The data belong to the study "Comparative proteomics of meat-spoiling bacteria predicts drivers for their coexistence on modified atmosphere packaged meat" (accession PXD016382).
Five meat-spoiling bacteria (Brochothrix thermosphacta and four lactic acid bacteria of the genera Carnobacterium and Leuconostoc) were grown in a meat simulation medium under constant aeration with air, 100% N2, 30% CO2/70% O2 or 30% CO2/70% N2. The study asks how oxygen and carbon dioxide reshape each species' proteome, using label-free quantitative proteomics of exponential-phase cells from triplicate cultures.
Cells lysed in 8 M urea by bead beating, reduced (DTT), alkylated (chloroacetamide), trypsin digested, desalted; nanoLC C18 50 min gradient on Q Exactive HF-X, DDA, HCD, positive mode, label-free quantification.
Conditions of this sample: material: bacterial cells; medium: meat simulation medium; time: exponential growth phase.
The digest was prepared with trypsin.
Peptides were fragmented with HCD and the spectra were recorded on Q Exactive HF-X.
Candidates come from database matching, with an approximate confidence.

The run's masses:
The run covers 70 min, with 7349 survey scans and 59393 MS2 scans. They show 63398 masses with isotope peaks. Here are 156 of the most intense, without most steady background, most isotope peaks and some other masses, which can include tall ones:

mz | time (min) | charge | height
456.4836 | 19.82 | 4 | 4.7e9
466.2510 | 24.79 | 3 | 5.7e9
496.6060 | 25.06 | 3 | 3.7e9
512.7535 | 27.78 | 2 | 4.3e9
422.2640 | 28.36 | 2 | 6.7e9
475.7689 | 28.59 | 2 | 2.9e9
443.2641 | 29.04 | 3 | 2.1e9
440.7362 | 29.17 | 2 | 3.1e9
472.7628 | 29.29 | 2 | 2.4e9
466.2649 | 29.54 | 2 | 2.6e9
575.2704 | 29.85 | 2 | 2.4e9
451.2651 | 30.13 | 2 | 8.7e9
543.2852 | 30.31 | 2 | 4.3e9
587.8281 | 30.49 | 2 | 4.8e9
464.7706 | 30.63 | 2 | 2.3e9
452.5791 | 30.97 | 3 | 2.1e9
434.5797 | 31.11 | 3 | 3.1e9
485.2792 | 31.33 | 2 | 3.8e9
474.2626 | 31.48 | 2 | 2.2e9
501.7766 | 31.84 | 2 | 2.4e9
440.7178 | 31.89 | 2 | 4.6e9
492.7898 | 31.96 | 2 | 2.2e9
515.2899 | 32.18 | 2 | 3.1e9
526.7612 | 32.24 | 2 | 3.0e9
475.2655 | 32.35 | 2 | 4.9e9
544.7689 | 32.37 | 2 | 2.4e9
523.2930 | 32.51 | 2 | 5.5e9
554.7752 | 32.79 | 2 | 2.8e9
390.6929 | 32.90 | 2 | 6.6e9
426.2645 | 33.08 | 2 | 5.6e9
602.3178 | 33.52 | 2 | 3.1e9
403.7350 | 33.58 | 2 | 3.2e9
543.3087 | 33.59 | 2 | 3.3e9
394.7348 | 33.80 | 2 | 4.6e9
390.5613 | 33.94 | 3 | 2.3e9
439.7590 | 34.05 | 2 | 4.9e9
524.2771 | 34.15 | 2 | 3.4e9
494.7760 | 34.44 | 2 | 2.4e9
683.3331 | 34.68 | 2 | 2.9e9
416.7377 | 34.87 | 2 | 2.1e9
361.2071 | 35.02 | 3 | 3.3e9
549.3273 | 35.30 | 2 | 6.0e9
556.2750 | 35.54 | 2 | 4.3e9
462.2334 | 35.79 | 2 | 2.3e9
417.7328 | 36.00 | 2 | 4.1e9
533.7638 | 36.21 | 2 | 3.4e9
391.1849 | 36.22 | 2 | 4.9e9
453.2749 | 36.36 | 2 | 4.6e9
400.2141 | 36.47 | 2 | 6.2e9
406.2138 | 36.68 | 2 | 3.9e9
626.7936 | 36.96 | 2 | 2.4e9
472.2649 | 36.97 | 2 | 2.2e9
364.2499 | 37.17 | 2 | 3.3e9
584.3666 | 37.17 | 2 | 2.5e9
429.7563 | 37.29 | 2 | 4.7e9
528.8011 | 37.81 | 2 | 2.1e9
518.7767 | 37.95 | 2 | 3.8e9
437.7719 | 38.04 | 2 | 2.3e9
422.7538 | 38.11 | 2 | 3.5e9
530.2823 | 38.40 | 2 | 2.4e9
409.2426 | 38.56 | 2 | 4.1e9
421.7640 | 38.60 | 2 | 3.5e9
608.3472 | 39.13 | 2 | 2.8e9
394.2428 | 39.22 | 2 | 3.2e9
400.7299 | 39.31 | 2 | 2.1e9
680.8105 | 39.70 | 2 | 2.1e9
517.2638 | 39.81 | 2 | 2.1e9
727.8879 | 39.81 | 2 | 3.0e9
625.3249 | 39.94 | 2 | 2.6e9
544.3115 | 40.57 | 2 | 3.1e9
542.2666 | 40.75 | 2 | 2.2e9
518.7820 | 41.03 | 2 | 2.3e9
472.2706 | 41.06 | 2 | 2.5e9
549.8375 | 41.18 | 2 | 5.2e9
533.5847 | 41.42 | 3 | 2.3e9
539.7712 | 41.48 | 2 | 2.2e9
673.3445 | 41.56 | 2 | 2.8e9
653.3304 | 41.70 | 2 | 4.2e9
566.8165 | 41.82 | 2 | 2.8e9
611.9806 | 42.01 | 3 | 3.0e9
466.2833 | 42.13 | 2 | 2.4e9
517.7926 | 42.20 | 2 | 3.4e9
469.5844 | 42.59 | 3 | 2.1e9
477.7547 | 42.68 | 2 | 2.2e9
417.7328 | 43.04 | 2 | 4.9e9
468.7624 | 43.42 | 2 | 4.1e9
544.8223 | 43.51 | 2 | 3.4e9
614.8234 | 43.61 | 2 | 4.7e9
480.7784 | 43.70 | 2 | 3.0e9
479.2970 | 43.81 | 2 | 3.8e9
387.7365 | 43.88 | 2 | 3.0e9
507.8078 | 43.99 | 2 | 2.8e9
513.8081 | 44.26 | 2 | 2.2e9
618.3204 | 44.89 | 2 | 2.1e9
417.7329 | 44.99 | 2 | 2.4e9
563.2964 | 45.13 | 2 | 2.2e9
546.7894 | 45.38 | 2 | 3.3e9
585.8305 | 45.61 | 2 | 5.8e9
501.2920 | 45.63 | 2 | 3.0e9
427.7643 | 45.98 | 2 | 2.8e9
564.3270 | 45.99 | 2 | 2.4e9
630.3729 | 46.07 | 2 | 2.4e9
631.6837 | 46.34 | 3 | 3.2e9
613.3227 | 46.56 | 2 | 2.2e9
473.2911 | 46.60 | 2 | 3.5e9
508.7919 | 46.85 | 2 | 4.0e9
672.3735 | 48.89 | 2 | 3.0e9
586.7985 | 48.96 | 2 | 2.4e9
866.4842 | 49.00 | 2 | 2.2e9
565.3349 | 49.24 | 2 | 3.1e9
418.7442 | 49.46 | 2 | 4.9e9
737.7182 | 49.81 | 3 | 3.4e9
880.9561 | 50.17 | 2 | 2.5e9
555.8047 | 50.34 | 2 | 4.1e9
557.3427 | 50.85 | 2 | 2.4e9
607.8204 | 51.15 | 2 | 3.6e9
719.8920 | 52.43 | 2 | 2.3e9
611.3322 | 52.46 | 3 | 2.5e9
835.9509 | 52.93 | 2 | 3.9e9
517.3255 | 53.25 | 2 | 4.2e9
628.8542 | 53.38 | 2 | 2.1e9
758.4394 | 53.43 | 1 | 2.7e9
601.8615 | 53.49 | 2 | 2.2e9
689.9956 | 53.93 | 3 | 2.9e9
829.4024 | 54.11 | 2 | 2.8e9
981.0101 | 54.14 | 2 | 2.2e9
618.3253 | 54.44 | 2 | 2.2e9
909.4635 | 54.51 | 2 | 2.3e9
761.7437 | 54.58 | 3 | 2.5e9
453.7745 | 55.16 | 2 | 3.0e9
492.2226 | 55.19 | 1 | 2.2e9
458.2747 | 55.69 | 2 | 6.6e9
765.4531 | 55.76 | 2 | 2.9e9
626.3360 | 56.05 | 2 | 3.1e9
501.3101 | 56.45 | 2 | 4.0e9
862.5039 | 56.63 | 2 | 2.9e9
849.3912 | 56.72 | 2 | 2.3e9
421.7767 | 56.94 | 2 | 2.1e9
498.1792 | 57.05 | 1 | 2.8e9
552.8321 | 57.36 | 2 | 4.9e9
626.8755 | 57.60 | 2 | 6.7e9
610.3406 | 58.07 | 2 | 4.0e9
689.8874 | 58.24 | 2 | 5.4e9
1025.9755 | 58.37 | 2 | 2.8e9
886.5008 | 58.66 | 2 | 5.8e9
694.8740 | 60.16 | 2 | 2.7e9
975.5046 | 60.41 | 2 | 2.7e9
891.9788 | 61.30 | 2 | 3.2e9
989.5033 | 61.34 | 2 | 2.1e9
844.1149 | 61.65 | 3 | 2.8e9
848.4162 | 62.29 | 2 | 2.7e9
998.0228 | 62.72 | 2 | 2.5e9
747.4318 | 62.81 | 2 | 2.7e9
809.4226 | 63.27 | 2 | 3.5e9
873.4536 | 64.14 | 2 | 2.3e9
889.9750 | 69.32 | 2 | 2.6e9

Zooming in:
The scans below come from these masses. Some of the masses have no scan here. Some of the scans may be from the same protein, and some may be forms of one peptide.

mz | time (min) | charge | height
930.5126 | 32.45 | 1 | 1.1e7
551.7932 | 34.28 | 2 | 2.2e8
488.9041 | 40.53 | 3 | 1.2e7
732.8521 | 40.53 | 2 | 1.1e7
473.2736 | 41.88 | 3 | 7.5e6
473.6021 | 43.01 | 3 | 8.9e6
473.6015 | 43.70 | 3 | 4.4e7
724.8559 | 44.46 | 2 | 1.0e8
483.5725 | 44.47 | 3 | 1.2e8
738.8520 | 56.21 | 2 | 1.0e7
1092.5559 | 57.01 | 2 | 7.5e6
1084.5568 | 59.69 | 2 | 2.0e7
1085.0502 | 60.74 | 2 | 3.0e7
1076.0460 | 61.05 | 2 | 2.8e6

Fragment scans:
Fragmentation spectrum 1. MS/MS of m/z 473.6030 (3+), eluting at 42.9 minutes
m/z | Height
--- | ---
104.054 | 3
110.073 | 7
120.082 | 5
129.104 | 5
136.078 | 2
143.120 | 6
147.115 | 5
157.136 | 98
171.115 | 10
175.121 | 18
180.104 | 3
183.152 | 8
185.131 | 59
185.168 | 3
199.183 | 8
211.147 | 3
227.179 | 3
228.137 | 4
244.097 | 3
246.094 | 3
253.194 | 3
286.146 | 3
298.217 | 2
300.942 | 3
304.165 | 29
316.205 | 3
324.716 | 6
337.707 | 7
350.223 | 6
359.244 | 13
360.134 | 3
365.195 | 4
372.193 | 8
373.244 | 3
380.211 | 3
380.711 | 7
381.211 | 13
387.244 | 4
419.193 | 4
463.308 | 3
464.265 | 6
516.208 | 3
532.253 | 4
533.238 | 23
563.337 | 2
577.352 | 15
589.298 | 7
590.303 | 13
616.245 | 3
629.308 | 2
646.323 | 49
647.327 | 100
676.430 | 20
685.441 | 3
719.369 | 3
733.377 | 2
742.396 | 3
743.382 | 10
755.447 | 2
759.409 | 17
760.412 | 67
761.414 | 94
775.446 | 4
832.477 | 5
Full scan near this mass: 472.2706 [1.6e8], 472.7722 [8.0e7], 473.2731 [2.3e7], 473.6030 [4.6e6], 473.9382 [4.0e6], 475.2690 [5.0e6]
Best hit: IVHLNVPINN(+0.98)ER (confidence 0.98)
Fragment matches: 175.121 (y1), 304.165 (y2), 419.193 (y3), 533.238 (y4), 646.323 (y5), 743.382 (y6), 372.193 (y6++), 350.223 (b3), 463.308 (b4), 577.352 (b5), 387.244 (b7++), 516.208 (y4-NH3), 185.168 (a2), 365.195 (HLN internal), 464.265 (VHLN internal), 110.073 (Imm-H)

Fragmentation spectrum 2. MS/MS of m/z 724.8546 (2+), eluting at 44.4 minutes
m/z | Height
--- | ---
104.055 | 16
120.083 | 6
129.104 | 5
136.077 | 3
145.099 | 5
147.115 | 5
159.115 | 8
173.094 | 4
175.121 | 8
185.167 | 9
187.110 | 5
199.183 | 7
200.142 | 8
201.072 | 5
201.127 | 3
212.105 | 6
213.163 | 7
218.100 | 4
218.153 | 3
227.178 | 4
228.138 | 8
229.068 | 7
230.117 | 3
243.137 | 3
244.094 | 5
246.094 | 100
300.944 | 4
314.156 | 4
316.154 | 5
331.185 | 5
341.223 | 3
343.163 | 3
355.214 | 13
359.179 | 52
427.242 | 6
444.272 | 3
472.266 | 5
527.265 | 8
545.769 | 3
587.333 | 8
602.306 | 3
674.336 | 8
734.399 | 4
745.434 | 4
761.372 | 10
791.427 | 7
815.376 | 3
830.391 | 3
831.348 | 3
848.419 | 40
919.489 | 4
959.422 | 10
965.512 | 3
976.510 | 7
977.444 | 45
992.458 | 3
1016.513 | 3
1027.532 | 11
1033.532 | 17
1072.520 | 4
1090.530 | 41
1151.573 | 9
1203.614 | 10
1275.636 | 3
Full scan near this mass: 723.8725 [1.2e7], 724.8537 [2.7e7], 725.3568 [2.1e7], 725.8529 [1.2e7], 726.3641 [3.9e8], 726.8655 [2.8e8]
Best hit: MNIIESSFGDHAK (confidence 0.99)
Fragment matches: 147.115 (y1), 218.153 (y2), 355.214 (y3), 527.265 (y5), 674.336 (y6), 761.372 (y7), 977.444 (y9), 1090.530 (y10), 545.769 (y10++), 1203.614 (y11), 602.306 (y11++), 246.094 (b2), 359.179 (b3), 472.266 (b4), 129.104 (y1-H2O), 200.142 (y2-H2O), 201.127 (y2-NH3), 830.391 (y8-H2O), 1072.520 (y10-H2O), 229.068 (b2-NH3), 218.100 (a2), 331.185 (a3), 444.272 (a4), 199.183 (II-CO internal), 227.178 (II internal), 228.138 (NI internal), 243.137 (IE internal), 341.223 (NII internal), 104.055 (Imm-M), 120.083 (Imm-F)
Likely co-fragmented peptide: IVVYHATENLGGAGGFNQAVR (3+, m/z 725.05): 175.121 (y1), 213.163 (b2), 587.333 (y5), 734.399 (y6), 791.427 (y7), 919.489 (y9), 976.510 (y10), 1027.532 (b9), 1033.532 (y11)

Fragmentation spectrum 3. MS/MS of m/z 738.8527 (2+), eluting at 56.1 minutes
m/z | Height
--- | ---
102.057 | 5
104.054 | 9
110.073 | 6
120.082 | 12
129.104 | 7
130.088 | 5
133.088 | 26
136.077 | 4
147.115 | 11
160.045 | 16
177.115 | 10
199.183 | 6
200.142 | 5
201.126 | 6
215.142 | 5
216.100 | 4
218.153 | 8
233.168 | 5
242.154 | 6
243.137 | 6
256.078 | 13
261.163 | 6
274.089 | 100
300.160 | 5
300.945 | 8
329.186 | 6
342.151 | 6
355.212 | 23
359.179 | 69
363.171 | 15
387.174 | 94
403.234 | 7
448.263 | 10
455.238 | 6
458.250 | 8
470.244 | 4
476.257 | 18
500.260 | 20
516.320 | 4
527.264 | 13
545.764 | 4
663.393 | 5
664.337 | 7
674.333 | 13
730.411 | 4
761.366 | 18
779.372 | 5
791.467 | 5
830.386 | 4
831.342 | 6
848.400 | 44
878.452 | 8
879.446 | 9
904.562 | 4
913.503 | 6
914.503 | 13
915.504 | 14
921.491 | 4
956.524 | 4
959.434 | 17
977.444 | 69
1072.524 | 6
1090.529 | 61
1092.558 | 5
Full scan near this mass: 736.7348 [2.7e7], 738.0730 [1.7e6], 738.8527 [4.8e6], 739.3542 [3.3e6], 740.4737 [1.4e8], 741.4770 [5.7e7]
Against scan 2, this peptide measures about 28.00 Da heavier. Shared peaks include scan 2's y2, y3, y5, y6, y7, y9, y10 and y10++. Moved by the same mass: scan 2's b2 to 274.089, b3 to 387.174, b4 to 500.260.
Best hit: (+27.99)-MNIIESSFGDHAK (confidence 0.90)
Fragment matches: 147.115 (y1), 218.153 (y2), 355.212 (y3), 470.244 (y4), 527.264 (y5), 674.333 (y6), 761.366 (y7), 848.400 (y8), 977.444 (y9), 1090.529 (y10), 545.764 (y10++), 160.045 (b1), 274.089 (b2), 387.174 (b3), 500.260 (b4), 129.104 (y1-H2O), 130.088 (y1-NH3), 200.142 (y2-H2O), 201.126 (y2-NH3), 830.386 (y8-H2O), 959.434 (y9-H2O), 1072.524 (y10-H2O), 256.078 (b2-H2O), 359.179 (a3), 215.142 (IE-CO internal), 243.137 (IE internal), 102.057 (Imm-E), 104.054 (Imm-M), 110.073 (Imm-H), 120.082 (Imm-F)

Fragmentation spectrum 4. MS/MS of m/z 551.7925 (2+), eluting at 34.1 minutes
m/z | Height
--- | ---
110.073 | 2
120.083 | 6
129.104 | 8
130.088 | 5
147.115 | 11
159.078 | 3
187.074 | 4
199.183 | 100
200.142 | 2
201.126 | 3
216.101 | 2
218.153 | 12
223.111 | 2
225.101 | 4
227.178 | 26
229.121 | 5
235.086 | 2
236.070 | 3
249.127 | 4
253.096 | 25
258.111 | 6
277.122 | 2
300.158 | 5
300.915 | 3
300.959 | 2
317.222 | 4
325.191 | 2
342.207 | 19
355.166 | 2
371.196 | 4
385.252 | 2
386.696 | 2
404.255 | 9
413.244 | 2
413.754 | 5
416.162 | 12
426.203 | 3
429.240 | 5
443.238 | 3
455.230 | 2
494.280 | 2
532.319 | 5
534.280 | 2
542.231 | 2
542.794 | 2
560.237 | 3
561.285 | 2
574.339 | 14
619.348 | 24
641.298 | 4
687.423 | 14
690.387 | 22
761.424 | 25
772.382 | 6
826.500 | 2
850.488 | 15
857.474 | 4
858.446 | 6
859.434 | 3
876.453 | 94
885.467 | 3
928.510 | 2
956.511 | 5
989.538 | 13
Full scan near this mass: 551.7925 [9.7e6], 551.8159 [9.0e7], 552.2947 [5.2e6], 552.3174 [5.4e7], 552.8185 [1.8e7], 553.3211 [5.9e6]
Best hit: DHYIGATIGR (confidence 0.90)
Fragment matches: 574.339 (y6), 687.423 (y7), 850.488 (y8), 494.280 (y9++), 253.096 (b2), 416.162 (b3), 235.086 (b2-H2O), 225.101 (a2), 110.073 (Imm-H)
Likely co-fragmented peptide: LLDAASQSVAK (2+, m/z 551.82): 147.115 (y1), 218.153 (y2), 227.178 (b2), 317.222 (y3), 342.207 (b3), 404.255 (y4), 413.244 (b4), 532.319 (y5), 619.348 (y6), 690.387 (y7), 761.424 (y8), 876.453 (y9), 956.511 (b10), 989.538 (y10)

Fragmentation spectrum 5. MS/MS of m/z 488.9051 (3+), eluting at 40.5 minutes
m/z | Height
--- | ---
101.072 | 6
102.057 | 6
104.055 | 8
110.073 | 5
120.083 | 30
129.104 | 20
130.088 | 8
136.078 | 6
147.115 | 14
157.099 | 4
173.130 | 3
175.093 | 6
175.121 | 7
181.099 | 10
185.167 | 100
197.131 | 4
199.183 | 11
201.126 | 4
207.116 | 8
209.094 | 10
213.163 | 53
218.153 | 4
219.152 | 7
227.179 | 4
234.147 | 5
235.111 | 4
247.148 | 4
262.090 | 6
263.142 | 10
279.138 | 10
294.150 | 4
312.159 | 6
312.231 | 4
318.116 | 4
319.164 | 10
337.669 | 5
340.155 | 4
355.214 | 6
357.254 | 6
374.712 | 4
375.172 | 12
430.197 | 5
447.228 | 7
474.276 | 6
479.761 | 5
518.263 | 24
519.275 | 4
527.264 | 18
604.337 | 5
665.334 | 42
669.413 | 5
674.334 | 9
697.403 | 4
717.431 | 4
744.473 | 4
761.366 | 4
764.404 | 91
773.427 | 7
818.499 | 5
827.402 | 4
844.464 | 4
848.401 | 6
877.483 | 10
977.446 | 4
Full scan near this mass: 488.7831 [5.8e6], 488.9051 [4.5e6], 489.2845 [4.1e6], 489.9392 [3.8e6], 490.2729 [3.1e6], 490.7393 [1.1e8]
Relative to scan 2, this peptide measures about 16.00 Da heavier. The peaks in common include that scan's y1, y2, y3, y5, y6, y7 and y9. Moved by the same mass: that scan's b2 to 262.090, b3 to 375.172.
Best hit: M(+15.99)NIIESSFGDHAK (confidence 0.99)
Fragment matches: 147.115 (y1), 218.153 (y2), 355.214 (y3), 527.264 (y5), 674.334 (y6), 337.669 (y6++), 761.366 (y7), 848.401 (y8), 977.446 (y9), 262.090 (b2), 375.172 (b3), 129.104 (y1-H2O), 130.088 (y1-NH3), 201.126 (y2-NH3), 102.057 (Imm-E), 104.055 (Imm-M), 110.073 (Imm-H), 120.083 (Imm-F)
Likely co-fragmented peptide: VIVFAQGDK (2+, m/z 488.78): 213.163 (b2), 312.231 (b3), 319.164 (y3), 447.228 (y4), 518.263 (y5), 665.334 (y6), 764.404 (y7), 877.483 (y8)

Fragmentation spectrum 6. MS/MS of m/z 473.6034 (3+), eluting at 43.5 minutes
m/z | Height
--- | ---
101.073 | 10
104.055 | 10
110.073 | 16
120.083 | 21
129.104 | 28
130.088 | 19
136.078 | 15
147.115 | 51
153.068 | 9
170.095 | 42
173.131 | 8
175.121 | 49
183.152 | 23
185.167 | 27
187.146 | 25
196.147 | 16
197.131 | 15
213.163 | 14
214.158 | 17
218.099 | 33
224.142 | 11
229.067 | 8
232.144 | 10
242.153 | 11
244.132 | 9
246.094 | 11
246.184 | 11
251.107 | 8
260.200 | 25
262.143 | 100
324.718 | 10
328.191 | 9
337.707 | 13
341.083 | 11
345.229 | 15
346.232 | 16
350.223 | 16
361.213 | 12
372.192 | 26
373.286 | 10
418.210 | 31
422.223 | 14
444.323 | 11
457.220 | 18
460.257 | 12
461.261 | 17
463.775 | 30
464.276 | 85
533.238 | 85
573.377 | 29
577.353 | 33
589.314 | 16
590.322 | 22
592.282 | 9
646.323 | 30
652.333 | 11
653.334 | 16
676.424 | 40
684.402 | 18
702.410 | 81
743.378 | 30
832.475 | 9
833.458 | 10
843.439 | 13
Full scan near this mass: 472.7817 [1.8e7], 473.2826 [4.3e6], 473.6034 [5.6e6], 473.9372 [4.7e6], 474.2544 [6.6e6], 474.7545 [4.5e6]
The same precursor as scan 1. A modification may sit on another residue here, which would move the fragments between the two sites. Recurring here: that scan's b3, b5, y1, y4, y5, y6 and y6++.
Best hit: IVHLNVPIN(+0.98)NER (confidence 0.98)
Fragment matches: 175.121 (y1), 418.210 (y3), 533.238 (y4), 646.323 (y5), 743.378 (y6), 372.192 (y6++), 213.163 (b2), 350.223 (b3), 577.353 (b5), 676.424 (b6), 185.167 (a2), 110.073 (Imm-H)

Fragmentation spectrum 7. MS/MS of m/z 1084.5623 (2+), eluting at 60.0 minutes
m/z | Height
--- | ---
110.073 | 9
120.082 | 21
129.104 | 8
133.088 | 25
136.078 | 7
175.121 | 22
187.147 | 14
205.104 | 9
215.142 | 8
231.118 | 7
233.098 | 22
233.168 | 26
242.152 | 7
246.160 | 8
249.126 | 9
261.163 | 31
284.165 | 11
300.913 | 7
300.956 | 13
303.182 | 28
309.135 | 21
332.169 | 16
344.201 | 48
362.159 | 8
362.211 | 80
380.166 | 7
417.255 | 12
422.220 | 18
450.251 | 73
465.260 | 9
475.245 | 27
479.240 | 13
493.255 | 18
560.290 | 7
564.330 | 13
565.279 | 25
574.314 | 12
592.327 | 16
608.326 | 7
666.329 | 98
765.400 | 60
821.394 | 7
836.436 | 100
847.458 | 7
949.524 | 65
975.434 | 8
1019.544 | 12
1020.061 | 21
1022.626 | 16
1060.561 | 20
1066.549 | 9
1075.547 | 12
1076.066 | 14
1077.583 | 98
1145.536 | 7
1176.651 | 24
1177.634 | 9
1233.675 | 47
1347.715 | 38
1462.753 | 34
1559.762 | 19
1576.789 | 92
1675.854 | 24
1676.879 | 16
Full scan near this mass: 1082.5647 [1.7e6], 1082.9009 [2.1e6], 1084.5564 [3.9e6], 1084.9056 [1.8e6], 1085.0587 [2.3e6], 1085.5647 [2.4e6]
Best hit: LFTMVNDNGVQLAVTDFGAR (confidence 0.99)
Fragment matches: 175.121 (y1), 246.160 (y2), 303.182 (y3), 450.251 (y4), 565.279 (y5), 666.329 (y6), 765.400 (y7), 836.436 (y8), 949.524 (y9), 1077.583 (y10), 1176.651 (y11), 1233.675 (y12), 1347.715 (y13), 1462.753 (y14), 1576.789 (y15), 1675.854 (y16), 261.163 (b2), 362.211 (b3), 493.255 (b4), 592.327 (b5), 821.394 (b7), 1060.561 (y10-NH3), 1559.762 (y15-NH3), 344.201 (b3-H2O), 475.245 (b4-H2O), 574.314 (b5-H2O), 975.434 (b9-NH3), 233.168 (a2), 465.260 (a4), 564.330 (a5), 1075.547 (precursor-H2O++), 205.104 (TM-CO internal), 231.118 (MV internal), 233.098 (TM internal), 242.152 (QL internal), 249.126 (FT internal), 332.169 (TMV internal), 362.159 (FTM-H2O internal), 380.166 (FTM internal), 479.240 (FTMV internal), 120.082 (Imm-F)

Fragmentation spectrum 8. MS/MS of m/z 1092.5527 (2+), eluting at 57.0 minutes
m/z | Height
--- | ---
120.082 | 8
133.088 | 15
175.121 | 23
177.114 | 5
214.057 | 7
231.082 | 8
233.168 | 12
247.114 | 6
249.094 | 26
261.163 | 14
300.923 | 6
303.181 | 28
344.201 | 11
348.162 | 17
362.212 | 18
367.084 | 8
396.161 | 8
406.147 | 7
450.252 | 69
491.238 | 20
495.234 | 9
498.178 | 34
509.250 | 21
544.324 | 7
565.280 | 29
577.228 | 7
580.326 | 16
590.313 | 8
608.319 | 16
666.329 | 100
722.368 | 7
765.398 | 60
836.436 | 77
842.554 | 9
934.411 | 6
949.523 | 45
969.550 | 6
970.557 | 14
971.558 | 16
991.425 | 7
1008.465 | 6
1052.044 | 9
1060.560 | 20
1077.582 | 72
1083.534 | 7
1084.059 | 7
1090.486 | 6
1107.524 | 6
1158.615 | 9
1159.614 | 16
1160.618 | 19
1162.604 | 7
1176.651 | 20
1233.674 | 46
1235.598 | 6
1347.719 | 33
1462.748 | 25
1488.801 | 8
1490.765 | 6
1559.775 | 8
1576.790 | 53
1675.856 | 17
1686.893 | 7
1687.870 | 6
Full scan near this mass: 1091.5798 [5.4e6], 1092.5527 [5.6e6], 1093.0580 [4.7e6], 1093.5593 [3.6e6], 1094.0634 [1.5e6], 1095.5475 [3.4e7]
Against scan 7, this peptide measures about 15.98 Da heavier. The peaks in common include that scan's y9, y10, y11, y12, y13, y14, y15 and y16. Shifted by that mass: scan 7's b5 to 608.319.
Best hit: LFTM(+15.99)VNDNGVQLAVTDFGAR (confidence 0.99)
Fragment matches: 175.121 (y1), 303.181 (y3), 450.252 (y4), 565.280 (y5), 666.329 (y6), 765.398 (y7), 836.436 (y8), 949.523 (y9), 1077.582 (y10), 1176.651 (y11), 1233.674 (y12), 1347.719 (y13), 1462.748 (y14), 1576.790 (y15), 1675.856 (y16), 261.163 (b2), 362.212 (b3), 509.250 (b4), 608.319 (b5), 722.368 (b6), 1008.465 (b9), 1107.524 (b10), 1235.598 (b11), 1060.560 (y10-NH3), 1159.614 (y11-NH3), 1559.775 (y15-NH3), 344.201 (b3-H2O), 491.238 (b4-H2O), 590.313 (b5-H2O), 934.411 (b8-NH3), 991.425 (b9-NH3), 233.168 (a2), 580.326 (a5), 231.082 (TM(+15.99)-H2O internal), 247.114 (M(+15.99)V internal), 249.094 (TM(+15.99) internal), 348.162 (TM(+15.99)V internal), 396.161 (FTM(+15.99) internal), 495.234 (FTM(+15.99)V internal), 120.082 (Imm-F), 1160.618 (y11-NH3 isotope)

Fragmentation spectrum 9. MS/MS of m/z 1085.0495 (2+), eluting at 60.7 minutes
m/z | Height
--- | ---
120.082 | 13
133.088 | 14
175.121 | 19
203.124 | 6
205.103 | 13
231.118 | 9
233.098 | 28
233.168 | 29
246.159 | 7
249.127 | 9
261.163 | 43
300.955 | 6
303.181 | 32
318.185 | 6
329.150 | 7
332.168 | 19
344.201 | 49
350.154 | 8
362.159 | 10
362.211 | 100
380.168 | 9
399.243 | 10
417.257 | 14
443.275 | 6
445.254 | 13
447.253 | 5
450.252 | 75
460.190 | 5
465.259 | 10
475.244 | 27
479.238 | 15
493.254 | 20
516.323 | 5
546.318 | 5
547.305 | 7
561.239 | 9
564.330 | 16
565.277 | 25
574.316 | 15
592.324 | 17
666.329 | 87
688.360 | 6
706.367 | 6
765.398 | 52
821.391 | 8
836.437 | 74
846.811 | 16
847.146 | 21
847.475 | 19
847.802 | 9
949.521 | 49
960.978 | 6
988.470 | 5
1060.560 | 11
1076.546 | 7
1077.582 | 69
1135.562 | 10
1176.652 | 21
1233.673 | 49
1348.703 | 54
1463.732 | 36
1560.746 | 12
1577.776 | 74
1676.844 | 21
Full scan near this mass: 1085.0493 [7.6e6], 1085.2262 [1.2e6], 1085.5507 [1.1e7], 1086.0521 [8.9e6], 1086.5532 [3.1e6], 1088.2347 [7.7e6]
Against scan 7, this peptide measures about 0.97 Da heavier. Recurring here: scan 7's y5, y6, y7, y8, y9, y10, y11 and y12. Moved by the same mass: scan 7's y13 to 1348.703, y14 to 1463.732, y15 to 1577.776, y16 to 1676.844.
Best hit: LFTMVNDN(+0.98)GVQLAVTDFGAR (confidence 0.99)
Fragment matches: 175.121 (y1), 246.159 (y2), 303.181 (y3), 450.252 (y4), 565.277 (y5), 666.329 (y6), 765.398 (y7), 836.437 (y8), 949.521 (y9), 1077.582 (y10), 1176.652 (y11), 1233.673 (y12), 1348.703 (y13), 1463.732 (y14), 1577.776 (y15), 1676.844 (y16), 261.163 (b2), 362.211 (b3), 493.254 (b4), 592.324 (b5), 706.367 (b6), 821.391 (b7), 1060.560 (y10-NH3), 1560.746 (y15-NH3), 344.201 (b3-H2O), 475.244 (b4-H2O), 574.316 (b5-H2O), 688.360 (b6-H2O), 233.168 (a2), 465.259 (a4), 564.330 (a5), 203.124 (MV-CO internal), 205.103 (TM-CO internal), 231.118 (MV internal), 233.098 (TM internal), 249.127 (FT internal), 329.150 (VND internal), 332.168 (TMV internal), 362.159 (FTM-H2O internal), 380.168 (FTM internal), 460.190 (MVND internal), 479.238 (FTMV internal), 120.082 (Imm-F)

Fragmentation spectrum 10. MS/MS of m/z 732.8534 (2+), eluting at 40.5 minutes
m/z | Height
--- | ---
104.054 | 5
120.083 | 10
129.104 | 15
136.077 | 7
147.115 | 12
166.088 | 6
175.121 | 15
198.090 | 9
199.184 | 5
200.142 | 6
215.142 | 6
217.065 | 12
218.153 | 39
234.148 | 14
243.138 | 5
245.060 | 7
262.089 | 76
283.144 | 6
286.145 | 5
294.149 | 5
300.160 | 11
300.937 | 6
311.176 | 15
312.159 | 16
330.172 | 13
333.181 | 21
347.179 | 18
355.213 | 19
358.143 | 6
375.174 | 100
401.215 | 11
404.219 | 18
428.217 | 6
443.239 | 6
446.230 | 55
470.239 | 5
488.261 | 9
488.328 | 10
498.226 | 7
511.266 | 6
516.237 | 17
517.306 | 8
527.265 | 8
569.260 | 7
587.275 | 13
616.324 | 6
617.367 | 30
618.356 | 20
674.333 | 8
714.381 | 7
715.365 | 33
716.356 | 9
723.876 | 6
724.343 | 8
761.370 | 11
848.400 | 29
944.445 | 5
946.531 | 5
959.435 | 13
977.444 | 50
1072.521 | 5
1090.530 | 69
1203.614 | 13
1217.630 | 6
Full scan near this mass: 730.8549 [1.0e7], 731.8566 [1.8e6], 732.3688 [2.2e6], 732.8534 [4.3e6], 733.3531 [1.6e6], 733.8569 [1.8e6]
The same neutral mass as scan 5, at another charge and at about the same time. Shared peaks include that scan's y1, y2, y3, y5, y6, y7, y8 and y9.
Best hit: M(+15.99)NIIESSFGDHAK (confidence 0.99)
Fragment matches: 147.115 (y1), 218.153 (y2), 355.213 (y3), 470.239 (y4), 527.265 (y5), 674.333 (y6), 761.370 (y7), 848.400 (y8), 977.444 (y9), 1090.530 (y10), 1203.614 (y11), 262.089 (b2), 375.174 (b3), 488.261 (b4), 129.104 (y1-H2O), 200.142 (y2-H2O), 959.435 (y9-H2O), 1072.521 (y10-H2O), 198.090 (b2-CH4SO), 245.060 (b2-NH3), 311.176 (b3-CH4SO), 347.179 (a3), 724.343 (precursor-NH3++), 215.142 (IE-CO internal), 243.138 (IE internal), 312.159 (IES-H2O internal), 330.172 (IES internal), 104.054 (Imm-M), 120.083 (Imm-F)

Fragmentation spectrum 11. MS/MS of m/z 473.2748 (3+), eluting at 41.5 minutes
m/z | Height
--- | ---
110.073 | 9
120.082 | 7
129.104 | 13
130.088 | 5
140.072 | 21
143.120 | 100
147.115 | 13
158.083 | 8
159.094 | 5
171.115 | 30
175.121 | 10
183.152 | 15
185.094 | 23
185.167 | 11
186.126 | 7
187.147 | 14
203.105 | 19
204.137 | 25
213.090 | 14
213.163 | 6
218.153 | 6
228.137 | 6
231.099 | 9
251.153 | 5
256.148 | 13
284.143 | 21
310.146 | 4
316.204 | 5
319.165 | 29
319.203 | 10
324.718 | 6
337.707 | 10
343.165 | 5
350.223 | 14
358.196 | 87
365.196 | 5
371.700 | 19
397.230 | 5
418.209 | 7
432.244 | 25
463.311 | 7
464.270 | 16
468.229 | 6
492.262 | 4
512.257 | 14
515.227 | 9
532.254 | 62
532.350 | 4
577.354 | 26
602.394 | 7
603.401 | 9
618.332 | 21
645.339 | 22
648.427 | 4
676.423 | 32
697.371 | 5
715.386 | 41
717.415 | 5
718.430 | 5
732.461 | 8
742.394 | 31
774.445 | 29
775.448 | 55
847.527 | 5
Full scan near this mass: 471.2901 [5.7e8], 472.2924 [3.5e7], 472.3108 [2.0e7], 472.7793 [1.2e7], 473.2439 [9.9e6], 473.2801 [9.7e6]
Against scan 1, the neutral mass is about 0.98 Da lighter. Shared peaks include that scan's b3, b4, b5 and y1. Moved by the same mass, divided by the ion's charge: that scan's y3 to 418.209, y4 to 532.254, y5 to 645.339, y6 to 742.394, y6++ to 371.700.
Best hit: IVHLNVPINNER (confidence 0.99)
Fragment matches: 175.121 (y1), 418.209 (y3), 532.254 (y4), 645.339 (y5), 742.394 (y6), 371.700 (y6++), 213.163 (b2), 350.223 (b3), 463.311 (b4), 577.354 (b5), 676.423 (b6), 515.227 (y4-NH3), 185.167 (a2), 648.427 (a6), 365.196 (HLN internal), 464.270 (VHLN internal), 110.073 (Imm-H)
Likely co-fragmented peptide: GLGDAVLTAK (2+, m/z 472.78): 147.115 (y1), 171.115 (b2), 218.153 (y2), 228.137 (b3), 319.203 (y3), 343.165 (b4), 602.394 (y6), 774.445 (y8)

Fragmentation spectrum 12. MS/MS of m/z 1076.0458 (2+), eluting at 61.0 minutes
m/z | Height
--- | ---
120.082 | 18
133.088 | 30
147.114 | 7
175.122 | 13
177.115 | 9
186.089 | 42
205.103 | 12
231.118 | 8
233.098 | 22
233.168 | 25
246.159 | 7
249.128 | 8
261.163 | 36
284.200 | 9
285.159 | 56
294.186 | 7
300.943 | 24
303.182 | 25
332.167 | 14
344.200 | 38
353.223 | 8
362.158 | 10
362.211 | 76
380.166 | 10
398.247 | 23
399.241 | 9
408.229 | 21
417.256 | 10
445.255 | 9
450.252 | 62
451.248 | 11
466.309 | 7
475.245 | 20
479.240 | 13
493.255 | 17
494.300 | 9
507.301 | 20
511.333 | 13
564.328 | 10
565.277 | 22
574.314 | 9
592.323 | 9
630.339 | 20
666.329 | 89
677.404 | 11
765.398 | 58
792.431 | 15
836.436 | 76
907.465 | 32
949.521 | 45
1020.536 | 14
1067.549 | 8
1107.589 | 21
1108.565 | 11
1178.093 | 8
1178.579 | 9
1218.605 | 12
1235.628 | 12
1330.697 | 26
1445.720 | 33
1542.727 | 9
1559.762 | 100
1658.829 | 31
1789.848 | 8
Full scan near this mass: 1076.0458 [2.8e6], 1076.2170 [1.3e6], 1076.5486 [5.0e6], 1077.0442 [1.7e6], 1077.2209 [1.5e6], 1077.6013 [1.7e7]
Relative to scan 7, this peptide measures about 17.03 Da lighter. The peaks in common include that scan's y2, y3, y4, y5, y6, y7, y8 and y9. Shifted by that mass: scan 7's y13 to 1330.697, y14 to 1445.720, y15 to 1559.762, y16 to 1658.829.
Best hit: LFTMVNDN(-17.03)GVQLAVTDFGAR (confidence 0.55); else LFTMVNDNGVQ(-17.03)LAVTDFGAR (confidence 0.15); else another sequence or form (confidence 0.30)
Fragment matches for the leading candidate: 175.122 (y1), 246.159 (y2), 303.182 (y3), 450.252 (y4), 565.277 (y5), 666.329 (y6), 765.398 (y7), 836.436 (y8), 949.521 (y9), 1330.697 (y13), 1445.720 (y14), 1559.762 (y15), 1658.829 (y16), 261.163 (b2), 362.211 (b3), 493.255 (b4), 592.323 (b5), 1542.727 (y15-NH3), 344.200 (b3-H2O), 475.245 (b4-H2O), 574.314 (b5-H2O), 233.168 (a2), 564.328 (a5), 205.103 (TM-CO internal), 231.118 (MV internal), 233.098 (TM internal), 249.128 (FT internal), 284.200 (LAV internal), 285.159 (GVQ internal), 332.167 (TMV internal), 362.158 (FTM-H2O internal), 380.166 (FTM internal), 398.247 (GVQL internal), 479.240 (FTMV internal), 120.082 (Imm-F)

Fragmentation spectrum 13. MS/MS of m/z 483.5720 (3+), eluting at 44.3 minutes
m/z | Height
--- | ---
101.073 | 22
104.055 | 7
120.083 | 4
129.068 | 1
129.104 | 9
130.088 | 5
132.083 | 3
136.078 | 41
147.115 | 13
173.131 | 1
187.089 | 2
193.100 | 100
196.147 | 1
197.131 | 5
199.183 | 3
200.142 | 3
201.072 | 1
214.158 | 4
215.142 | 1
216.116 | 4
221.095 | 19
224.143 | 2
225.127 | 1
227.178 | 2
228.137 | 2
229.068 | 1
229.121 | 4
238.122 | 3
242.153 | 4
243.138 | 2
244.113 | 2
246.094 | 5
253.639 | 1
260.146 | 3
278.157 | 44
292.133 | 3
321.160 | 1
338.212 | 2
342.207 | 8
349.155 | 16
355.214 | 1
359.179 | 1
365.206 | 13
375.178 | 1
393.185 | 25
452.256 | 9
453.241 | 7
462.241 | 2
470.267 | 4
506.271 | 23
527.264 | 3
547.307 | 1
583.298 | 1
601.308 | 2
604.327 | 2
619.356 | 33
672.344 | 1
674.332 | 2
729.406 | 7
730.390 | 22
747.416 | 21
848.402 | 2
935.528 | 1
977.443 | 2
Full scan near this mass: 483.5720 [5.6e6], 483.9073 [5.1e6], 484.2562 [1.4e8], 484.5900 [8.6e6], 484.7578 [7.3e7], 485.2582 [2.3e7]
Same neutral mass as scan 2, at another charge and at about the same time. Shared peaks include scan 2's b2, b3, y1, y3, y5, y6 and y9.
Best hit: MNIIESSFGDHAK (confidence 0.90)
Fragment matches: 147.115 (y1), 355.214 (y3), 527.264 (y5), 674.332 (y6), 848.402 (y8), 977.443 (y9), 246.094 (b2), 359.179 (b3), 601.308 (b5), 129.104 (y1-H2O), 130.088 (y1-NH3), 200.142 (y2-H2O), 229.068 (b2-NH3), 583.298 (b5-H2O), 104.055 (Imm-M), 120.083 (Imm-F)
Likely co-fragmented peptide: GYQIIDMK (2+, m/z 484.26): 221.095 (b2), 278.157 (y2), 349.155 (b3), 393.185 (y3), 462.241 (b4), 506.271 (y4), 619.356 (y5), 747.416 (y6)

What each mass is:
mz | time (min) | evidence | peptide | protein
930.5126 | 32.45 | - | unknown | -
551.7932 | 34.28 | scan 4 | DHYIGATIGR | Maltose epimerase (A0A9Q3T0C1)
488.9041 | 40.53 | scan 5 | M(+15.99)NIIESSFGDHAK | a variant or close relative of Maltose epimerase (A0A9Q3T0C1)
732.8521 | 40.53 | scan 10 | M(+15.99)NIIESSFGDHAK | a variant or close relative of Maltose epimerase (A0A9Q3T0C1)
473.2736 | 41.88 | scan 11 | IVHLNVPINNER | Maltose epimerase (A0A9Q3T0C1)
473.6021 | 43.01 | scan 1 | IVHLNVPINN(+0.98)ER | Maltose epimerase (A0A9Q3T0C1)
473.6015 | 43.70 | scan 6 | IVHLNVPIN(+0.98)NER | Maltose epimerase (A0A9Q3T0C1)
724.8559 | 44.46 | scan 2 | MNIIESSFGDHAK | a variant or close relative of Maltose epimerase (A0A9Q3T0C1)
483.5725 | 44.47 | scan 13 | MNIIESSFGDHAK | a variant or close relative of Maltose epimerase (A0A9Q3T0C1)
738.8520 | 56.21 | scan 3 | (+27.99)-MNIIESSFGDHAK | a variant or close relative of Maltose epimerase (A0A9Q3T0C1)
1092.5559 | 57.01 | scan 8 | LFTM(+15.99)VNDNGVQLAVTDFGAR | Maltose epimerase (A0A9Q3T0C1)
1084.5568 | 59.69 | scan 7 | LFTMVNDNGVQLAVTDFGAR | Maltose epimerase (A0A9Q3T0C1)
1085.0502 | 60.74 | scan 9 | LFTMVNDN(+0.98)GVQLAVTDFGAR | Maltose epimerase (A0A9Q3T0C1)
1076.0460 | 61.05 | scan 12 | LFTMVNDN(-17.03)GVQLAVTDFGAR (uncertain) | Maltose epimerase (A0A9Q3T0C1), if the peptide is right

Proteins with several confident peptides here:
- Scans 1, 2, 3, 4, 5, 6, 7, 8, 9, 10, 11 and 13: 4 peptides of Maltose epimerase (KIJ12_09380, A0A9Q3T0C1) or of its close relatives. Scan 12 may belong here too.